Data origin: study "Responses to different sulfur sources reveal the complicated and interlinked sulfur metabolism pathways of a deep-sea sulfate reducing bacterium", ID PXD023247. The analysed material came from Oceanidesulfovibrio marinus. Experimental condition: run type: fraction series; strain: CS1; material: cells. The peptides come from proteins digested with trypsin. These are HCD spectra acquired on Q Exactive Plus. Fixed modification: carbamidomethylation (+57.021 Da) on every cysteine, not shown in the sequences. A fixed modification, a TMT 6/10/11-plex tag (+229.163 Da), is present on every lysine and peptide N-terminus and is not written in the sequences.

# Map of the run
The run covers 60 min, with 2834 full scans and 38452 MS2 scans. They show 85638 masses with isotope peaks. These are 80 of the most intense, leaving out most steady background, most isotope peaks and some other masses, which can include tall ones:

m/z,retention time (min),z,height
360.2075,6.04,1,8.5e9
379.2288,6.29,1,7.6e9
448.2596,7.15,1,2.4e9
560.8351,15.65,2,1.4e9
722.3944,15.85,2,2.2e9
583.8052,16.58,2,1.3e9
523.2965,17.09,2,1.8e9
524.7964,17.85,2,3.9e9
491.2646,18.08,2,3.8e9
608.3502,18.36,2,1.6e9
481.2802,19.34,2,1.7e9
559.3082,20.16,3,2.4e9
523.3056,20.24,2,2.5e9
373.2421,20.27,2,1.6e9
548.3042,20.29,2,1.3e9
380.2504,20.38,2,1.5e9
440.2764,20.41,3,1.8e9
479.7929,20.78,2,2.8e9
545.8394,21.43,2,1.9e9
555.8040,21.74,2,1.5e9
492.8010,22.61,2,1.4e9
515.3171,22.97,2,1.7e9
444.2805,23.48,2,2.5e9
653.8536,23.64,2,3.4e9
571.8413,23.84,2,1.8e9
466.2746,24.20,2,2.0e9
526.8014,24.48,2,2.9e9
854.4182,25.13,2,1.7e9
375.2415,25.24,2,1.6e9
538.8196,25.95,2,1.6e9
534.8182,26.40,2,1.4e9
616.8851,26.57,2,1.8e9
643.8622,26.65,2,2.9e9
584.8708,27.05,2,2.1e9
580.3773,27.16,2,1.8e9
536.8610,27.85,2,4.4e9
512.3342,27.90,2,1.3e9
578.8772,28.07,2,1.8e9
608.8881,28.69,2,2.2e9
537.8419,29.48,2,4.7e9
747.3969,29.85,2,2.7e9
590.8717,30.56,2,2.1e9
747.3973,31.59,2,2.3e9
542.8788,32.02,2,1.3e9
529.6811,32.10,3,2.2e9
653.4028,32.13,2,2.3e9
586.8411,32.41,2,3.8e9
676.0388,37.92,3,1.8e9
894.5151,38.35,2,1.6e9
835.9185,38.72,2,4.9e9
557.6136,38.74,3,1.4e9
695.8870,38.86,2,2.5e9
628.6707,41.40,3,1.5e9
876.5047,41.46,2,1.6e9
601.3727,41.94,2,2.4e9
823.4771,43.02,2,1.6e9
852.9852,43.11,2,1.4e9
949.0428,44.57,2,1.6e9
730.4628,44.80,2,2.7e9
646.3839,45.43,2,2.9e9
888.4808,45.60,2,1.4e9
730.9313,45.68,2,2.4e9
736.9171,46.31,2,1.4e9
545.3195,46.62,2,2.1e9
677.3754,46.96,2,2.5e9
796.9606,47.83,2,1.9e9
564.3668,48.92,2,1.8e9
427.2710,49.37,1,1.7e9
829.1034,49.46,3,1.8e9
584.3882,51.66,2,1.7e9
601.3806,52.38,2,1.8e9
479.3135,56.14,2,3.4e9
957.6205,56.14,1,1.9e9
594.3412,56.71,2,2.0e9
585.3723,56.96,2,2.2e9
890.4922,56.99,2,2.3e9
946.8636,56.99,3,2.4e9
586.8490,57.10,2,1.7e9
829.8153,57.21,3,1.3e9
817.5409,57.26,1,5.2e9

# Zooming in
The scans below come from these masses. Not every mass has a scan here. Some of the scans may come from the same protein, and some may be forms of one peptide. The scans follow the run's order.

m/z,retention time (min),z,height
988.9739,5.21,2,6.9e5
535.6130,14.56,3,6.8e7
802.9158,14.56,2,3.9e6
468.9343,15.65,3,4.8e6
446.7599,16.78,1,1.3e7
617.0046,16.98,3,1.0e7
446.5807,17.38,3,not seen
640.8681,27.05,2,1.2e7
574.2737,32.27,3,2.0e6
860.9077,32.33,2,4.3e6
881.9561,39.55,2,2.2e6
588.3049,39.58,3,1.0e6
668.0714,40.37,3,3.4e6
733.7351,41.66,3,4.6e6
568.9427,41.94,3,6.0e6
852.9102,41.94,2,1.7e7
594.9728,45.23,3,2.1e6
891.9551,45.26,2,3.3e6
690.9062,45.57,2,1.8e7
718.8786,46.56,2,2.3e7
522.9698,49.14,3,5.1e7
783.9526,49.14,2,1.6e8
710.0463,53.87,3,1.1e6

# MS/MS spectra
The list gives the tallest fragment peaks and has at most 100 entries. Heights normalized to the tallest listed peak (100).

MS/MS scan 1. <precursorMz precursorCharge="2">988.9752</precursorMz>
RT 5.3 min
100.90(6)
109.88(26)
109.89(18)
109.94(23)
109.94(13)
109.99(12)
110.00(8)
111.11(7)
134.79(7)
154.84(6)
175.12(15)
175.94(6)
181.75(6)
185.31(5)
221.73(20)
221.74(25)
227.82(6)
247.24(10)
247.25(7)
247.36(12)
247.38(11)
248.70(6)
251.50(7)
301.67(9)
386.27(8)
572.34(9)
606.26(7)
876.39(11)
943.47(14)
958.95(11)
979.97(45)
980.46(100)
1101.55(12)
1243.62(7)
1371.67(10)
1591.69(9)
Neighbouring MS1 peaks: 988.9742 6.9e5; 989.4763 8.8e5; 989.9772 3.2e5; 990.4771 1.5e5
Best match: RGEAAGNSEAAQPSSCR
Certainty: fairly high
Fragment matches: y1 at 175.12, b1 at 386.27, b3 at 572.34, y5 at 606.26, y8 at 876.39, prec-H2O++ at 979.97, prec-NH3++ at 980.46, b9 at 1101.55, b11 at 1243.62, b12 at 1371.67, y16 at 1591.69

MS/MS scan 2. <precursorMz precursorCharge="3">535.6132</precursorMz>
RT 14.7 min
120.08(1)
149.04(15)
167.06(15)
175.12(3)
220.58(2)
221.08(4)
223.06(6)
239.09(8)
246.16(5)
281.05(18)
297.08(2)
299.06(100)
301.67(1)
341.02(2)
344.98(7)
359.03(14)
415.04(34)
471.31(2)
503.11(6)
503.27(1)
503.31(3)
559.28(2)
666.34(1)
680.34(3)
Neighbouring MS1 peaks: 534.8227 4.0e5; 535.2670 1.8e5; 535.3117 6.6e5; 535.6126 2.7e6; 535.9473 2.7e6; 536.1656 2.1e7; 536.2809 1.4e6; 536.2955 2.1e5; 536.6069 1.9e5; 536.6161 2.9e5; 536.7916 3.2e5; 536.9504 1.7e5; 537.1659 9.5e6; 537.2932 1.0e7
Best match: ESRPEAFPSEAR
Certainty: fairly high
Fragment matches: imm(F) at 120.08, y1 at 175.12, y2 at 246.16, b3++ at 301.67, y5 at 559.28, b10++ at 680.34

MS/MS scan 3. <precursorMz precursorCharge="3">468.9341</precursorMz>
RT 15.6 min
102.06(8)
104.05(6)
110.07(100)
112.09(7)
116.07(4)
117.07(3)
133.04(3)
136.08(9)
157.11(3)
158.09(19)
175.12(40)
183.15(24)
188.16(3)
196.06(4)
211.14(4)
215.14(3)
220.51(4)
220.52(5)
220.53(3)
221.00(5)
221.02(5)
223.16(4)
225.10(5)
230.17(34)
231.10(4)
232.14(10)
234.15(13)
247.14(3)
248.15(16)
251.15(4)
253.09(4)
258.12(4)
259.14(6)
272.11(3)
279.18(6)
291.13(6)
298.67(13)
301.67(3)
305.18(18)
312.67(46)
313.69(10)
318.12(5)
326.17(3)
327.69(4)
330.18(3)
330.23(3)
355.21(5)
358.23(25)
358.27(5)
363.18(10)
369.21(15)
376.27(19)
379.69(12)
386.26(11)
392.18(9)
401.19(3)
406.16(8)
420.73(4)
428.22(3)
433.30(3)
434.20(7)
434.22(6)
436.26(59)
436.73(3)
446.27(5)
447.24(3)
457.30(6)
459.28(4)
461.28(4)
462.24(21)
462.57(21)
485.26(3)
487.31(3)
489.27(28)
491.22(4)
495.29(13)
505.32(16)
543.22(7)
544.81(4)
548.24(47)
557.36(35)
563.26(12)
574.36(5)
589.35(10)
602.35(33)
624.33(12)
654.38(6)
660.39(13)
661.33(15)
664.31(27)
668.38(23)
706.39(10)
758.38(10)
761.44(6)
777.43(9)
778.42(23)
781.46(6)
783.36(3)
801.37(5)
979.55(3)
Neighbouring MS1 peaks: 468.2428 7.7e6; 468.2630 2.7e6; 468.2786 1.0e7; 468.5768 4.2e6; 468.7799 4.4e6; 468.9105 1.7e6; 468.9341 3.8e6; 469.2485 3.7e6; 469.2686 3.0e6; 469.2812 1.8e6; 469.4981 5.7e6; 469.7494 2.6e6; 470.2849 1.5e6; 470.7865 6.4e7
Best match: QHELYEK
Certainty: high
Fragment matches: imm(E) at 102.06, imm(H) at 110.07, imm(Y) at 136.08, cleaved tag at 230.17, b2++ at 248.15, b3++ at 312.67, a1 at 330.23, b1 at 358.23, y1-H2O at 358.27, b4++ at 369.21, y1 at 376.27, y2-H2O at 487.31, b2 at 495.29, y2 at 505.32, b3 at 624.33, y3 at 668.38, y4 at 781.46

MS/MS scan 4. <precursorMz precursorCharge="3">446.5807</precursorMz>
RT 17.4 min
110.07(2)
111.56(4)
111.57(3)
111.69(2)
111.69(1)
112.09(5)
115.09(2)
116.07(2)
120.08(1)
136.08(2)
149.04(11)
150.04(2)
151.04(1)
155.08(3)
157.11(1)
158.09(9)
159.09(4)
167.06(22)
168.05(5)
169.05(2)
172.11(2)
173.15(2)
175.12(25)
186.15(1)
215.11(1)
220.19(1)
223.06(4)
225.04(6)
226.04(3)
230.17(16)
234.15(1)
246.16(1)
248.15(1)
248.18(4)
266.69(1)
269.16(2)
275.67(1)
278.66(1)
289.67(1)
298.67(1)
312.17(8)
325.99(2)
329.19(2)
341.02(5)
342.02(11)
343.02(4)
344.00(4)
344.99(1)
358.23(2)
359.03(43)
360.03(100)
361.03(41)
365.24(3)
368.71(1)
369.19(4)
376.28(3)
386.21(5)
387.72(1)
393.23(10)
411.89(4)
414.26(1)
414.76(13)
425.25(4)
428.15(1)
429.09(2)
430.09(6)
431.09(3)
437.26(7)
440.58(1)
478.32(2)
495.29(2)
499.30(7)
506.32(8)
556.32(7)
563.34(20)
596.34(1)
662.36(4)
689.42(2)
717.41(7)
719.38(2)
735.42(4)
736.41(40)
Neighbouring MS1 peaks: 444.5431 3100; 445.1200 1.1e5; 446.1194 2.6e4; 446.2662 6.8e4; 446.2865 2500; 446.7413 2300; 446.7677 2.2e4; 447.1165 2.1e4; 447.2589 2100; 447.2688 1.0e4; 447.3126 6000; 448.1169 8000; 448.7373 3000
Best match: QHTWPGNIR
Certainty: fairly high
Fragment matches: imm(H) at 110.07, imm(R-NH3) at 112.09, y1-H2O at 157.11, y1-NH3 at 158.09, imm(W) at 159.09, y1 at 175.12, cleaved tag at 230.17, b2++ at 248.15, y5++ at 278.66, b3-H2O++ at 289.67, b3++ at 298.67, b1 at 358.23, prec-H2O+++ at 440.58, b2 at 495.29, y5 at 556.32, b3 at 596.34

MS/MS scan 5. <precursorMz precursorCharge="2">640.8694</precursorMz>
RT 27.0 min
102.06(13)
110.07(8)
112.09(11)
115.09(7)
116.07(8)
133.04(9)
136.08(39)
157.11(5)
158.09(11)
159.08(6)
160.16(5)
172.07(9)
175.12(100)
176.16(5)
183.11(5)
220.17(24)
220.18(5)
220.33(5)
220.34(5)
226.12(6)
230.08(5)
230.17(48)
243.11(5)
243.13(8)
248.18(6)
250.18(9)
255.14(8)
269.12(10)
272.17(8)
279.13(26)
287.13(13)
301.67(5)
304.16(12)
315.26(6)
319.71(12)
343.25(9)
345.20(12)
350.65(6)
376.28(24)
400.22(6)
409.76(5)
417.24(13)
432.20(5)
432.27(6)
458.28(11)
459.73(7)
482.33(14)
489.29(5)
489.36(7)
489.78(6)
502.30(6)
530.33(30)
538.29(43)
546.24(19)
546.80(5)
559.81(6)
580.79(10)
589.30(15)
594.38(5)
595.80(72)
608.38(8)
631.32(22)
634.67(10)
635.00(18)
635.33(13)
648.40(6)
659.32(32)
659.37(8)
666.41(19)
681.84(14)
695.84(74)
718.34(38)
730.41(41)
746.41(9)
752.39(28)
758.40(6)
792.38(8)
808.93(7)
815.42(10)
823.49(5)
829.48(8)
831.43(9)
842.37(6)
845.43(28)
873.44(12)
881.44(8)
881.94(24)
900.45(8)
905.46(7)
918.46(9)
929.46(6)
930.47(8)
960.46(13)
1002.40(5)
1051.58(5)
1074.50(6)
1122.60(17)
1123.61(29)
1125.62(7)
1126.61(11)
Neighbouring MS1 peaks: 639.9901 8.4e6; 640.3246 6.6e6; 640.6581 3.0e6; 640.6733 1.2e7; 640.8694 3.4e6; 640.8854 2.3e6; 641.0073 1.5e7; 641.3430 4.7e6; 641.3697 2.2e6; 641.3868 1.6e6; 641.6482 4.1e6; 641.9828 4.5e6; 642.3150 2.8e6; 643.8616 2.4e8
Best match: DCSSLLK
Certainty: fairly high
Fragment matches: imm(C(cam)) at 133.04, cleaved tag at 230.17, b1 at 345.20, y1 at 376.28, y2 at 489.36, b5 at 792.38, b6 at 905.46

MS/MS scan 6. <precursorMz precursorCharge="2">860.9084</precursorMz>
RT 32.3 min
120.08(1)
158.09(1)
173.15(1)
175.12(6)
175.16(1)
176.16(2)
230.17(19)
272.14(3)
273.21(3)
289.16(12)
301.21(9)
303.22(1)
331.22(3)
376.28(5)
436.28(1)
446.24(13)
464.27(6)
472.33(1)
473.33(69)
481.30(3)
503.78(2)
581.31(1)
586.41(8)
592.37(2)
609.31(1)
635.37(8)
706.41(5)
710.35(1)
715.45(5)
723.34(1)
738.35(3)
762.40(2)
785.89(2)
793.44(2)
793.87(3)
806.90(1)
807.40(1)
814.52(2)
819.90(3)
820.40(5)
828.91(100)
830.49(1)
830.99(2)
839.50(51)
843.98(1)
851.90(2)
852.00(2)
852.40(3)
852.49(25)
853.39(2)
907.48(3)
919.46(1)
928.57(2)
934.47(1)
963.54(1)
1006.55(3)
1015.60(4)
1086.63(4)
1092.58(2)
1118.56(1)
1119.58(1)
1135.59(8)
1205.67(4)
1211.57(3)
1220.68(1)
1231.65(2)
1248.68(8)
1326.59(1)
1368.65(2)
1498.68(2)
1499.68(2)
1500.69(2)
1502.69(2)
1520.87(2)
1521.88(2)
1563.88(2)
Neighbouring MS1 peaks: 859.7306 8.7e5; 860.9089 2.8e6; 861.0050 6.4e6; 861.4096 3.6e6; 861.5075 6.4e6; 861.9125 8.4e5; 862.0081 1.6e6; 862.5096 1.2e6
Best match: TDYEM[+15.9949]LSAFENR
Certainty: fairly high
Fragment matches: imm(F) at 120.08, y1-NH3 at 158.09, y1 at 175.12, cleaved tag at 230.17, y2-NH3 at 272.14, y2 at 289.16, a1 at 303.22, b1 at 331.22, b2 at 446.24, a3 at 581.31, b3 at 609.31, a4 at 710.35, y6 at 723.34, b4 at 738.35, prec-CH4SO++ at 828.91, prec-H2O++ at 851.90, prec-H2O++ isotope at 852.40, y8-CH4SO at 919.46, b6-CH4SO at 934.47, y10-CH4SO at 1211.57, y11-CH4SO at 1326.59, b10-CH4SO at 1368.65

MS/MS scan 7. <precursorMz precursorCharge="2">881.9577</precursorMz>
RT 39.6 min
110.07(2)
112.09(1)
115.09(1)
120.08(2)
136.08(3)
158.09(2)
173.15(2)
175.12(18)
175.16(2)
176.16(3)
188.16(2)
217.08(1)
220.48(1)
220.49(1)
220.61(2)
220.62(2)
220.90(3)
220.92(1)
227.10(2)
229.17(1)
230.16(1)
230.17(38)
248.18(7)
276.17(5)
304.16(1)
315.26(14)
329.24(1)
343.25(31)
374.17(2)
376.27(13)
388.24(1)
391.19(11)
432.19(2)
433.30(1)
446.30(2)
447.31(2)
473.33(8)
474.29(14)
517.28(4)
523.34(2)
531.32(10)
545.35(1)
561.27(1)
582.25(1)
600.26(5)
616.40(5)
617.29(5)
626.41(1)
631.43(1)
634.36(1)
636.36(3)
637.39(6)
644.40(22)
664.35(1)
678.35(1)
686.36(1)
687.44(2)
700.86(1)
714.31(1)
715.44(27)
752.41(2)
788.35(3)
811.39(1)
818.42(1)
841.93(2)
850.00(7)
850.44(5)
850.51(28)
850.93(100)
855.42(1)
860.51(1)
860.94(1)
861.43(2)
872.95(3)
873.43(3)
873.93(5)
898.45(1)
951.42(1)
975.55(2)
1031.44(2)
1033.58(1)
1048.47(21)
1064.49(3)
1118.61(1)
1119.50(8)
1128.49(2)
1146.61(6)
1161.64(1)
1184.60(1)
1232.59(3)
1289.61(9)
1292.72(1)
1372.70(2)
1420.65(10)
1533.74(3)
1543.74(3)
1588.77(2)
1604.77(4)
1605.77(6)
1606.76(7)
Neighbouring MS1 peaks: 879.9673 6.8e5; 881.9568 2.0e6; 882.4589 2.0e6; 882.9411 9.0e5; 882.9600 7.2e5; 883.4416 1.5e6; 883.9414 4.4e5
Best match: LMGLAPYGNPESER
Certainty: high
Fragment matches: imm(R-NH3) at 112.09, imm(Y) at 136.08, y1-NH3 at 158.09, y1 at 175.12, int ES at 217.08, int PE at 227.10, cleaved tag at 230.17, y2 at 304.16, a1 at 315.26, b1 at 343.25, y3-NH3 at 374.17, y3 at 391.19, int PYGN at 432.19, a2 at 446.30, b2 at 474.29, b3 at 531.32, y5-NH3 at 600.26, a4 at 616.40, y5 at 617.29, b4 at 644.40, a5 at 687.44, y6-NH3 at 714.31, b5 at 715.44, y7 at 788.35, prec-H2O++ at 872.95, y8 at 951.42, b7 at 975.55, y9-NH3 at 1031.44, y9 at 1048.47, y10 at 1119.50, b9 at 1146.61, y11 at 1232.59, y12 at 1289.61, b11 at 1372.70, y13 at 1420.65, b13 at 1588.77
Probably co-isolated: GTEFM[+15.9949]AMDNFK/2 at m/z 882.94, with y1 at 376.27, b2 at 388.24, b3 at 517.28, y2 at 523.34, y3 at 637.39, b4 at 664.35, y4 at 752.41, b5 at 811.39, b8 at 1128.49

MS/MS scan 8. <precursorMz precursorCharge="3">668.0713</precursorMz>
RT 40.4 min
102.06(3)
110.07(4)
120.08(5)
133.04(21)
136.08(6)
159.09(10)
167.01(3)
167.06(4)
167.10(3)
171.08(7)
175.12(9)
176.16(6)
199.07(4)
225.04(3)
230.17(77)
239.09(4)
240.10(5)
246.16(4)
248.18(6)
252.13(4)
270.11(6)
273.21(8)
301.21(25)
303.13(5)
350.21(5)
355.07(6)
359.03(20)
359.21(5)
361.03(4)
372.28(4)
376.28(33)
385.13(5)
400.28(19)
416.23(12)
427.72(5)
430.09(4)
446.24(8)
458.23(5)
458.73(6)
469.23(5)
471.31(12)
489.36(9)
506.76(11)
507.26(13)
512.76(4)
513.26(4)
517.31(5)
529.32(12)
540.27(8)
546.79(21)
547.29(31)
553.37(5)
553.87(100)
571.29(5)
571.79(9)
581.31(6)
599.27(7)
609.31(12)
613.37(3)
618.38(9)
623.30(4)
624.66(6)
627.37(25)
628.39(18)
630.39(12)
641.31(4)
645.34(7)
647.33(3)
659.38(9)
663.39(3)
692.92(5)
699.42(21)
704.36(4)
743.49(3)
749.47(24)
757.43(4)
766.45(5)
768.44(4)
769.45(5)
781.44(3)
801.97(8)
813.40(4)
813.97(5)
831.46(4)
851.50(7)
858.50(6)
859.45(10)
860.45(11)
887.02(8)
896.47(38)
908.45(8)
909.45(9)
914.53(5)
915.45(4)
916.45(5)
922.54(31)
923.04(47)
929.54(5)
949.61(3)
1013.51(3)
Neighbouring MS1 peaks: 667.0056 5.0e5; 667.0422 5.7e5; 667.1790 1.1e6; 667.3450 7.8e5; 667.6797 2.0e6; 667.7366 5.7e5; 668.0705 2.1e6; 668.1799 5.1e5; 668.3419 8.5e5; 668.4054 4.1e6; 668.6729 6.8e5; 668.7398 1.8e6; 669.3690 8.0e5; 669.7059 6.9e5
Best match: AVAFYDKPYLK
Certainty: high
Fragment matches: imm(F) at 120.08, imm(Y) at 136.08, cleaved tag at 230.17, a1 at 273.21, b1 at 301.21, a2 at 372.28, y1 at 376.28, b2 at 400.28, b3 at 471.31, y2 at 489.36, y5++ at 553.87, b4 at 618.38, b7++ at 627.37, y7++ at 692.92, y4 at 749.47, b9++ at 757.43, y8++ at 766.45, b5 at 781.44, y9++ at 801.97, b10++ at 813.97, y10++ at 851.50, b6 at 896.47

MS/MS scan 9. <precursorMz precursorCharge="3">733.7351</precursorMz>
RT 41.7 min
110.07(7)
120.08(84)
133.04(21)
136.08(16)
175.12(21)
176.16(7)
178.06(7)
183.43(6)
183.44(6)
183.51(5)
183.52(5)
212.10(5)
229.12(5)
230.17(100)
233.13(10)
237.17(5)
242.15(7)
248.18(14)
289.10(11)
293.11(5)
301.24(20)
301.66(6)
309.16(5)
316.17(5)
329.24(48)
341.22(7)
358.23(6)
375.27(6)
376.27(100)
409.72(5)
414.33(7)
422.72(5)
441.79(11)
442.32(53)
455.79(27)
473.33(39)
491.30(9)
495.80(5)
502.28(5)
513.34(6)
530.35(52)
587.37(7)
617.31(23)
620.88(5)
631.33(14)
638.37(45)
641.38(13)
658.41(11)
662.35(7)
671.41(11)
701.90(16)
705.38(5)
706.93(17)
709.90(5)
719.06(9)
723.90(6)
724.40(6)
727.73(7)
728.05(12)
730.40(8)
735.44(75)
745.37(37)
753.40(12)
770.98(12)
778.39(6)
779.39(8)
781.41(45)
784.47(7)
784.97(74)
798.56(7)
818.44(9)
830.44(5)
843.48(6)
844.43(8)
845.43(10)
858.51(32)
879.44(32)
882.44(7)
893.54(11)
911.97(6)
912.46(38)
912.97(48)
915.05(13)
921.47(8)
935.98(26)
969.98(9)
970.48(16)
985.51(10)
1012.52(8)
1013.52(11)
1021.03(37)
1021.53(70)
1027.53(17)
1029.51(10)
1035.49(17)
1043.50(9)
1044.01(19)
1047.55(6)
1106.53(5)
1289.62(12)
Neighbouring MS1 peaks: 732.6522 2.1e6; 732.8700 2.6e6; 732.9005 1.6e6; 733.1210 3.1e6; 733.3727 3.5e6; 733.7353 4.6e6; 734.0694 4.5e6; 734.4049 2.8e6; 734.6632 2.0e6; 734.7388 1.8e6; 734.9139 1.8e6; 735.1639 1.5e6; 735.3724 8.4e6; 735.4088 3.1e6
Best match: VLPTNRPYFEDFDK
Certainty: high
Fragment matches: imm(F) at 120.08, imm(Y) at 136.08, cleaved tag at 230.17, a1 at 301.24, b1 at 329.24, y1 at 376.27, a2 at 414.33, b2 at 442.32, b6++ at 455.79, y2 at 491.30, b7-NH3++ at 495.80, y3 at 638.37, b10++ at 723.90, b10++ isotope at 724.40, prec-H2O+++ at 727.73, prec-NH3+++ at 728.05, y4 at 753.40, b11++ at 781.41, y12++ at 879.44, y5 at 882.44, b6-NH3 at 893.54, b13++ at 912.46, b13++ isotope at 912.97, y13++ at 935.98, y6 at 1029.51, y8 at 1289.62

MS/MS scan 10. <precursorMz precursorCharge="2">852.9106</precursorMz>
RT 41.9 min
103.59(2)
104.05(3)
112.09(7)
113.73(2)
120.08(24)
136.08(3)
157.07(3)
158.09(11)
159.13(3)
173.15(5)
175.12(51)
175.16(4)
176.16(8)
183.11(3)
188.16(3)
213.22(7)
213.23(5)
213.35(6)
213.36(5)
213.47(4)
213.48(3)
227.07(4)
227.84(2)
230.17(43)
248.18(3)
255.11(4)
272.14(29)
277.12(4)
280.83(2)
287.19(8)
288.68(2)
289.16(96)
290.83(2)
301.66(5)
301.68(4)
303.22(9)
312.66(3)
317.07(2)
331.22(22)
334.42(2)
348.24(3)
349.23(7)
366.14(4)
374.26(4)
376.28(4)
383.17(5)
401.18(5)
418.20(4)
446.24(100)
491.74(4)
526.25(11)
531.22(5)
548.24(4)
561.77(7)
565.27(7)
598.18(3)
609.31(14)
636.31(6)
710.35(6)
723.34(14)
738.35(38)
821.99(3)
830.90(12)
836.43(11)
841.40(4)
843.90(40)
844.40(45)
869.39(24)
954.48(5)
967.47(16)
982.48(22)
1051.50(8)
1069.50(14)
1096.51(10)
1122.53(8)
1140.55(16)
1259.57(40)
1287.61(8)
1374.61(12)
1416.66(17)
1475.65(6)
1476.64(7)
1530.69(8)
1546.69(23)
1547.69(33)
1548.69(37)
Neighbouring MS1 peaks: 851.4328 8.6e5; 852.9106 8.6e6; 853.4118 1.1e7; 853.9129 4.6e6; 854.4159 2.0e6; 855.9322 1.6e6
Against scan 6, this peptide measures about 16.00 Da lighter. The peaks in common include that scan's b1, b2, b3, b4, y1, y2 and y6.
Best match: TDYEMLSAFENR
Certainty: high
Fragment matches: imm(M) at 104.05, imm(R-NH3) at 112.09, imm(F) at 120.08, imm(Y) at 136.08, y1-NH3 at 158.09, y1 at 175.12, cleaved tag at 230.17, y2-NH3 at 272.14, int FE at 277.12, y2 at 289.16, a1 at 303.22, b1 at 331.22, y3-NH3 at 401.18, y3 at 418.20, b2 at 446.24, y4-NH3 at 548.24, y4 at 565.27, b3 at 609.31, y5 at 636.31, a4 at 710.35, y6 at 723.34, b4 at 738.35, y7 at 836.43, prec-H2O++ at 843.90, prec-NH3++ at 844.40, b5 at 869.39, a6 at 954.48, y8 at 967.47, b6 at 982.48, b7-H2O at 1051.50, b7 at 1069.50, y9 at 1096.51, b8-H2O at 1122.53, b8 at 1140.55, y10 at 1259.57, b9 at 1287.61, y11 at 1374.61, b10 at 1416.66, b11 at 1530.69

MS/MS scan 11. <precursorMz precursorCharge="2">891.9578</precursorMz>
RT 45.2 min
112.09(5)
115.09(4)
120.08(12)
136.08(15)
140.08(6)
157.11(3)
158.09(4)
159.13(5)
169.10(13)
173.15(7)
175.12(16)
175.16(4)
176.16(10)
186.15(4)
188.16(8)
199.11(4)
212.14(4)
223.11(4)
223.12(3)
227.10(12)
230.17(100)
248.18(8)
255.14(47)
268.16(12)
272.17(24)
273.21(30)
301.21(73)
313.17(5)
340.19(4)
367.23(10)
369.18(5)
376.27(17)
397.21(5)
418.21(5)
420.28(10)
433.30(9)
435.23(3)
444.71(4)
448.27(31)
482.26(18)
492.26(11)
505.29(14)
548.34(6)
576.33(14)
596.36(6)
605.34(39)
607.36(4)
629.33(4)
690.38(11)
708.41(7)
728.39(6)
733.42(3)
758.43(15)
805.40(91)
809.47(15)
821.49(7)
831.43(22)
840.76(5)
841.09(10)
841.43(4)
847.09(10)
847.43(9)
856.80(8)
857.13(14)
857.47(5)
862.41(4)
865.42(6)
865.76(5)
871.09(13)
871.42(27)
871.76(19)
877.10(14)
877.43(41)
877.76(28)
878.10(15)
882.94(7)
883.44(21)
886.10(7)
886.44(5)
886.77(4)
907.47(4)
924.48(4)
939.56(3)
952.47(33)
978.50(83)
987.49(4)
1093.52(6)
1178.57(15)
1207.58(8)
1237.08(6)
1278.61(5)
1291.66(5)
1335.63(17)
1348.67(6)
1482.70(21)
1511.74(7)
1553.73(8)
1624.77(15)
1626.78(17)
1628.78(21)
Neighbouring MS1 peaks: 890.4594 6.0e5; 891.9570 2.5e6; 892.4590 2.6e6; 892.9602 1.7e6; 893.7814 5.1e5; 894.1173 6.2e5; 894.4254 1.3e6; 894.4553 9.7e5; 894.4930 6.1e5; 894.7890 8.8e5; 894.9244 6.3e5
Best match: AFGANDFPELGYPR
Certainty: high
Fragment matches: imm(R-NH3) at 112.09, imm(F) at 120.08, imm(Y) at 136.08, y1-H2O at 157.11, y1-NH3 at 158.09, y1 at 175.12, int PE-CO at 199.11, int PE at 227.10, cleaved tag at 230.17, y2-NH3 at 255.14, y2 at 272.17, a1 at 273.21, b1 at 301.21, int PEL at 340.19, int PELG at 397.21, y3-NH3 at 418.21, a2 at 420.28, y3 at 435.23, b2 at 448.27, y4 at 492.26, b3 at 505.29, a4 at 548.34, b4 at 576.33, y5 at 605.34, b5 at 690.38, b6 at 805.40, y7 at 831.43, prec-H2O++ at 882.94, prec-NH3++ at 883.44, a7 at 924.48, b7 at 952.47, y8 at 978.50, y9 at 1093.52, b9 at 1178.57, y10 at 1207.58, y11 at 1278.61, b10 at 1291.66, y12 at 1335.63, b11 at 1348.67, y13 at 1482.70, b12 at 1511.74

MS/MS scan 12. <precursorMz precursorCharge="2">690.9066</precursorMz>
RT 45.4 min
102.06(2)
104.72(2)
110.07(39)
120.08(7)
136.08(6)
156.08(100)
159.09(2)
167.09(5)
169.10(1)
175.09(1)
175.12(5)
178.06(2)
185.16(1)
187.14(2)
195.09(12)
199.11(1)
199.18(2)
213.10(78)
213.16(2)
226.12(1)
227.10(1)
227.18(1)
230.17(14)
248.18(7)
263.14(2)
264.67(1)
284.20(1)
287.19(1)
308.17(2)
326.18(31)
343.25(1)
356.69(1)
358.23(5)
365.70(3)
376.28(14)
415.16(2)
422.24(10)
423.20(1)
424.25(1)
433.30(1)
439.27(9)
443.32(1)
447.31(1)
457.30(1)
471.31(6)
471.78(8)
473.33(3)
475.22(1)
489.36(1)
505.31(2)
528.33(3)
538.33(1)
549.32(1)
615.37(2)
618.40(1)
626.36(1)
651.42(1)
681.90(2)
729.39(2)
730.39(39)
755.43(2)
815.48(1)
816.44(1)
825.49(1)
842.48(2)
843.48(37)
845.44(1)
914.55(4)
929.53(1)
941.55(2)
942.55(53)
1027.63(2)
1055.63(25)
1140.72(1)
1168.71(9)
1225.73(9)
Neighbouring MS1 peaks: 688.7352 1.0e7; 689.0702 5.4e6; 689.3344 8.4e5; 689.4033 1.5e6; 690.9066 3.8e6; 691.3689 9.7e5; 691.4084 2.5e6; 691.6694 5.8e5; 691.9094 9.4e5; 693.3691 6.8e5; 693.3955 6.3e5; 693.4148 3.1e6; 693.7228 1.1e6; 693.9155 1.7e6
Best match: GALGSDLVILGH
Certainty: high
Fragment matches: imm(H) at 110.07, y1 at 156.08, int LV-CO at 185.16, y2-H2O at 195.09, int IL-CO at 199.18, y2 at 213.10, int LV at 213.16, int IL at 227.18, cleaved tag at 230.17, int ILG at 284.20, b1 at 287.19, y3-H2O at 308.17, y3 at 326.18, b2 at 358.23, y4 at 439.27, a3 at 443.32, b3 at 471.31, b4 at 528.33, y5 at 538.33, b5 at 615.37, y6 at 651.42, prec-H2O++ at 681.90, b6 at 730.39, a7 at 815.48, b7 at 843.48, a8 at 914.55, b8 at 942.55, a9 at 1027.63, b9 at 1055.63, a10 at 1140.72, b10 at 1168.71, b11 at 1225.73

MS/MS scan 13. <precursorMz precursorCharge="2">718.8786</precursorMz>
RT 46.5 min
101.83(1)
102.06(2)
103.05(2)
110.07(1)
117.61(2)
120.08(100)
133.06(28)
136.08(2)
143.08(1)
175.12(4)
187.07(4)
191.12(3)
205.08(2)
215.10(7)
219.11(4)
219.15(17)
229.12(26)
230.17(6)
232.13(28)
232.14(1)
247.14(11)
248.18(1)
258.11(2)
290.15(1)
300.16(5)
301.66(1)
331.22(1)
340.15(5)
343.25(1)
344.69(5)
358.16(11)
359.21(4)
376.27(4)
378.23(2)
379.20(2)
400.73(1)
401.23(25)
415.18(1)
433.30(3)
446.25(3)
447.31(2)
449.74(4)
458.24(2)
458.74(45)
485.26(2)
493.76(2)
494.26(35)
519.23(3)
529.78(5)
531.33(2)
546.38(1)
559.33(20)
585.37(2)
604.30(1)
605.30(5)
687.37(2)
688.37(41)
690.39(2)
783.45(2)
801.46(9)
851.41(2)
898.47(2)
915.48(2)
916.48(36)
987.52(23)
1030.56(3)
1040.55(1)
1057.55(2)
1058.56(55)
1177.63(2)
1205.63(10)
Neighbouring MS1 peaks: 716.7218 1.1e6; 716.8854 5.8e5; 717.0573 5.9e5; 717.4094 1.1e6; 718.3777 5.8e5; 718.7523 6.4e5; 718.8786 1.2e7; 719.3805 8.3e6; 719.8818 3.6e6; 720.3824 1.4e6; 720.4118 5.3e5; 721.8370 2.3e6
Best match: ESIELDAAFVN
Certainty: high
Fragment matches: imm(E) at 102.06, imm(F) at 120.08, y1 at 133.06, int AA at 143.08, int DA at 187.07, int AF-CO at 191.12, y2-NH3 at 215.10, int AF at 219.11, int FV-CO at 219.15, int LD at 229.12, cleaved tag at 230.17, y2 at 232.13, int FV at 247.14, int DAA at 258.11, int AAF at 290.15, int LDA at 300.16, a1 at 331.22, int ELD-H2O at 340.15, int ELD at 358.16, b1 at 359.21, y3 at 379.20, b2 at 446.25, a3 at 531.33, b3 at 559.33, b4 at 688.37, b5-H2O at 783.45, b5 at 801.46, b6-H2O at 898.47, b6 at 916.48, b7 at 987.52, a8 at 1030.56, b8-H2O at 1040.55, b8 at 1058.56, a9 at 1177.63, b9 at 1205.63

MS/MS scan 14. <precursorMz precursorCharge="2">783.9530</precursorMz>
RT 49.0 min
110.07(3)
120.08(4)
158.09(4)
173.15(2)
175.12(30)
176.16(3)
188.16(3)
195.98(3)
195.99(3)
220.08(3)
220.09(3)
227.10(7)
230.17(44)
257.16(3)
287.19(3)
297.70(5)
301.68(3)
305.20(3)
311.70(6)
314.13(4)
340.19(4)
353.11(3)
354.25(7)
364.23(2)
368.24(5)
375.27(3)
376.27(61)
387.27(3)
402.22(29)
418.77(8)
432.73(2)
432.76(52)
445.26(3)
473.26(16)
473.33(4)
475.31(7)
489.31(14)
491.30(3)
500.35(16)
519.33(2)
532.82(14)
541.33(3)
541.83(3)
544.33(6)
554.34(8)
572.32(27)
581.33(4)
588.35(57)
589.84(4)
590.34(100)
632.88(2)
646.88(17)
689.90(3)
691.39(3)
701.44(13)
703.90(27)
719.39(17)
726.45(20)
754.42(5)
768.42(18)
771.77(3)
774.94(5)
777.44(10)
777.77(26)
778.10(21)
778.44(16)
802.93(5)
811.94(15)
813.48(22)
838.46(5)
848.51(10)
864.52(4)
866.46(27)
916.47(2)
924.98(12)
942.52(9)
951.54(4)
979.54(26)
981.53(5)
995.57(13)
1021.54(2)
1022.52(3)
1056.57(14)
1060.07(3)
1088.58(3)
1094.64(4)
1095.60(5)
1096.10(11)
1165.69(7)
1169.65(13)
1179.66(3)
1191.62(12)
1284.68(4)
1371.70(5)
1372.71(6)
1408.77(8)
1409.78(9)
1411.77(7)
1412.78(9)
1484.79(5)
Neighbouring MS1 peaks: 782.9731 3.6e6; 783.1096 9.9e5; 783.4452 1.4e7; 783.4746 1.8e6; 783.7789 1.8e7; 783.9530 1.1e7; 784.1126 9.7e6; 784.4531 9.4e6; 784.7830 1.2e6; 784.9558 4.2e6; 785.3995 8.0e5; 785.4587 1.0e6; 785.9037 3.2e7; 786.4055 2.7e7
Best match: GDAVFFLPDK
Certainty: high
Fragment matches: imm(F) at 120.08, cleaved tag at 230.17, b1 at 287.19, y1 at 376.27, b2 at 402.22, a3 at 445.26, b3 at 473.26, y2 at 491.30, a4 at 544.33, b4 at 572.32, y3 at 588.35, a5 at 691.39, y4 at 701.44, b5 at 719.39, prec-H2O++ at 774.94, a6 at 838.46, y5 at 848.51, b6 at 866.46, a7 at 951.54, b7 at 979.54, y6 at 995.57, y7 at 1094.64, y8 at 1165.69, b9 at 1191.62

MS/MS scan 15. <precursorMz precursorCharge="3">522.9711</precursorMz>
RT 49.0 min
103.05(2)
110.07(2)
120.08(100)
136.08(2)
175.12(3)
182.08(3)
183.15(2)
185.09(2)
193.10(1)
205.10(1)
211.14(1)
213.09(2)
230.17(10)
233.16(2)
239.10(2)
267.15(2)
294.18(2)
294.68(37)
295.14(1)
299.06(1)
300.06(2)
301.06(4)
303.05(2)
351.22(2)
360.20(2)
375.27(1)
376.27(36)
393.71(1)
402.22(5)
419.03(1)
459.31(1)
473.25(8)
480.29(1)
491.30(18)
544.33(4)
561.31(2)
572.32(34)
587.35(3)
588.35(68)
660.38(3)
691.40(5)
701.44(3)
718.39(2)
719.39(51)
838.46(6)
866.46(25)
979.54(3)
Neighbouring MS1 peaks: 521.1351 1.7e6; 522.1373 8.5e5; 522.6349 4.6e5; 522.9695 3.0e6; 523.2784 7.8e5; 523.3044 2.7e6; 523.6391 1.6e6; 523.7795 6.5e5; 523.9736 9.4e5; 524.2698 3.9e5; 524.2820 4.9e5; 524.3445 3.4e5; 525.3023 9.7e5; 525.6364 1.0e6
The same neutral mass as scan 14, at another charge and at about the same time. The peaks in common include scan 14's b4, b5, b6, b7, y1, y2, y3 and y4.
Best match: GDAVFFLPDK
Certainty: high
Fragment matches: imm(F) at 120.08, int LP-CO at 183.15, int PD-CO at 185.09, int LP at 211.14, int PD at 213.09, cleaved tag at 230.17, int FF-CO at 267.15, y3++ at 294.68, int FF at 295.14, y4++ at 351.22, y1 at 376.27, b2 at 402.22, b3 at 473.25, y2 at 491.30, a4 at 544.33, b4 at 572.32, y3 at 588.35, a5 at 691.40, y4 at 701.44, b5 at 719.39, a6 at 838.46, b6 at 866.46, b7 at 979.54

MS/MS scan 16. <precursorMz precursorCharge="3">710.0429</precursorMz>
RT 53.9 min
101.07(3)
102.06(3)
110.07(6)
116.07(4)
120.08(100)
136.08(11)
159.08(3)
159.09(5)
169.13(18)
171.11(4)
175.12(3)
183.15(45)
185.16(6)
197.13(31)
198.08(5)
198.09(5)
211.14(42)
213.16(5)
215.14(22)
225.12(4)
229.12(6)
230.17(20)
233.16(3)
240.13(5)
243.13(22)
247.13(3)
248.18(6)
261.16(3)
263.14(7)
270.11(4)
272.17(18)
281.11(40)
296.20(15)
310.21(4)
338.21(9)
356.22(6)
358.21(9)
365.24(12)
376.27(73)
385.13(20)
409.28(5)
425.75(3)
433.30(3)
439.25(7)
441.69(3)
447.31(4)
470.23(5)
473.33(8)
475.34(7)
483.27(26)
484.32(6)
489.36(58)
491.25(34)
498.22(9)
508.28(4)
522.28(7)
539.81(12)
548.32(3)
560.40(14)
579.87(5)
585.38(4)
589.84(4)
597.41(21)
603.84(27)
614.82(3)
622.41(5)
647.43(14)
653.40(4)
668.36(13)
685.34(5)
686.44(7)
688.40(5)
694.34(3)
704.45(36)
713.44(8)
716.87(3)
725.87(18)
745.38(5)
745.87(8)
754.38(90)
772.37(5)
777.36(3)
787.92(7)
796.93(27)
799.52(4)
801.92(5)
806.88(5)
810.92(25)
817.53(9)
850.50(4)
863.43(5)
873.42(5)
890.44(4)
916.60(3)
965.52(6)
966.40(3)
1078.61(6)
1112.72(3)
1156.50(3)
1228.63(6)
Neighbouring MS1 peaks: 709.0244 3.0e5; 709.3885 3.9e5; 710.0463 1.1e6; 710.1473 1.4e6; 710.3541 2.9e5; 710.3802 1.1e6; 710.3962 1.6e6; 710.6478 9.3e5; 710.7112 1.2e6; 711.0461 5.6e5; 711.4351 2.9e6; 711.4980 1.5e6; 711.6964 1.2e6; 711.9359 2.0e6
Best match: unassigned
Some peaks fit a peptide that may have been co-isolated: ELLTSYEYPGDDIPVVLGSALK/4 at m/z 710.15, with y1 at 376.27, y2 at 489.36, y3 at 560.40, b3 at 585.38, y4 at 647.43, y5 at 704.45, y6 at 817.53, y7 at 916.60, y9 at 1112.72, b8 at 1228.63

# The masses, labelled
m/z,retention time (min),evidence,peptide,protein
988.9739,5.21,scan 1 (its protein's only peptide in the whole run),RGEAAGNSEAAQPSSCR,Response regulator transcription factor (A0ABX6NJY2) (rests on one peptide)
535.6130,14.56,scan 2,ESRPEAFPSEAR,Glycoside hydrolase (A0ABX6NDJ2)
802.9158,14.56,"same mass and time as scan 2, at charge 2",ESRPEAFPSEAR,Glycoside hydrolase (A0ABX6NDJ2)
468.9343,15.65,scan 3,QHELYEK,Glycoside hydrolase (A0ABX6NDJ2)
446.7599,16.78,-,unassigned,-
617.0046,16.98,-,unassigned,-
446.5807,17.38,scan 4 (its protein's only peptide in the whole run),QHTWPGNIR,Hydrogenase (A0A6P1ZEV2) (rests on one peptide)
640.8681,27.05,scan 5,DCSSLLK,Glycoside hydrolase (A0ABX6NDJ2)
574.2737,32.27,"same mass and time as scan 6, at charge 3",TDYEM[+15.9949]LSAFENR,GAF domain-containing protein (A0A6P1ZK94)
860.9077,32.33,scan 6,TDYEM[+15.9949]LSAFENR,GAF domain-containing protein (A0A6P1ZK94)
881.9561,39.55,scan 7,LMGLAPYGNPESER,Carbamoyltransferase (A0ABX6NLM3)
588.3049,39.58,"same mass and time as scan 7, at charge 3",LMGLAPYGNPESER,Carbamoyltransferase (A0ABX6NLM3)
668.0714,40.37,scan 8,AVAFYDKPYLK,Carbamoyltransferase (A0ABX6NLM3)
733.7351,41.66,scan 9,VLPTNRPYFEDFDK,Glycoside hydrolase (A0ABX6NDJ2)
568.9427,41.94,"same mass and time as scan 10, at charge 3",TDYEMLSAFENR,GAF domain-containing protein (A0A6P1ZK94)
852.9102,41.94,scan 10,TDYEMLSAFENR,GAF domain-containing protein (A0A6P1ZK94)
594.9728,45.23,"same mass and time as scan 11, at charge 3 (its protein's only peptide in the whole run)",AFGANDFPELGYPR,CDP-glycerol--poly(Glycerophosphate) glycerophosphotransferase (A0ABX6NAN5) (rests on one peptide)
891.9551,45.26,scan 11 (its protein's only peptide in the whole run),AFGANDFPELGYPR,CDP-glycerol--poly(Glycerophosphate) glycerophosphotransferase (A0ABX6NAN5) (rests on one peptide)
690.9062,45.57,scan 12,GALGSDLVILGH,quinolinate synthase (A0A6P1ZJ89)
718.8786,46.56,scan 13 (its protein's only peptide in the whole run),ESIELDAAFVN,Osmotically inducible protein OsmC (A0A6P1ZK12) (rests on one peptide)
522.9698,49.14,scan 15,GDAVFFLPDK,quinolinate synthase (A0A6P1ZJ89)
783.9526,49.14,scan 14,GDAVFFLPDK,quinolinate synthase (A0A6P1ZJ89)
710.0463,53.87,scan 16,unassigned,-

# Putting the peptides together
- Scans 2, 3, 5 and 9: 4 peptides of Glycoside hydrolase (E8L03_06920, A0ABX6NDJ2). These scans cover residues 73-79, 131-142, 154-167 and 332-338 of its 480 residues.
- Scans 7 and 8: 2 peptides of Carbamoyltransferase (E8L03_17045, A0ABX6NLM3). These scans cover residues 64-74 and 205-218 of its 620 residues.
- Scans 12, 14 and 15: 2 peptides of quinolinate synthase (DQK91_05575, A0A6P1ZJ89). These scans cover residues 13-24 and 152-161 of its 352 residues.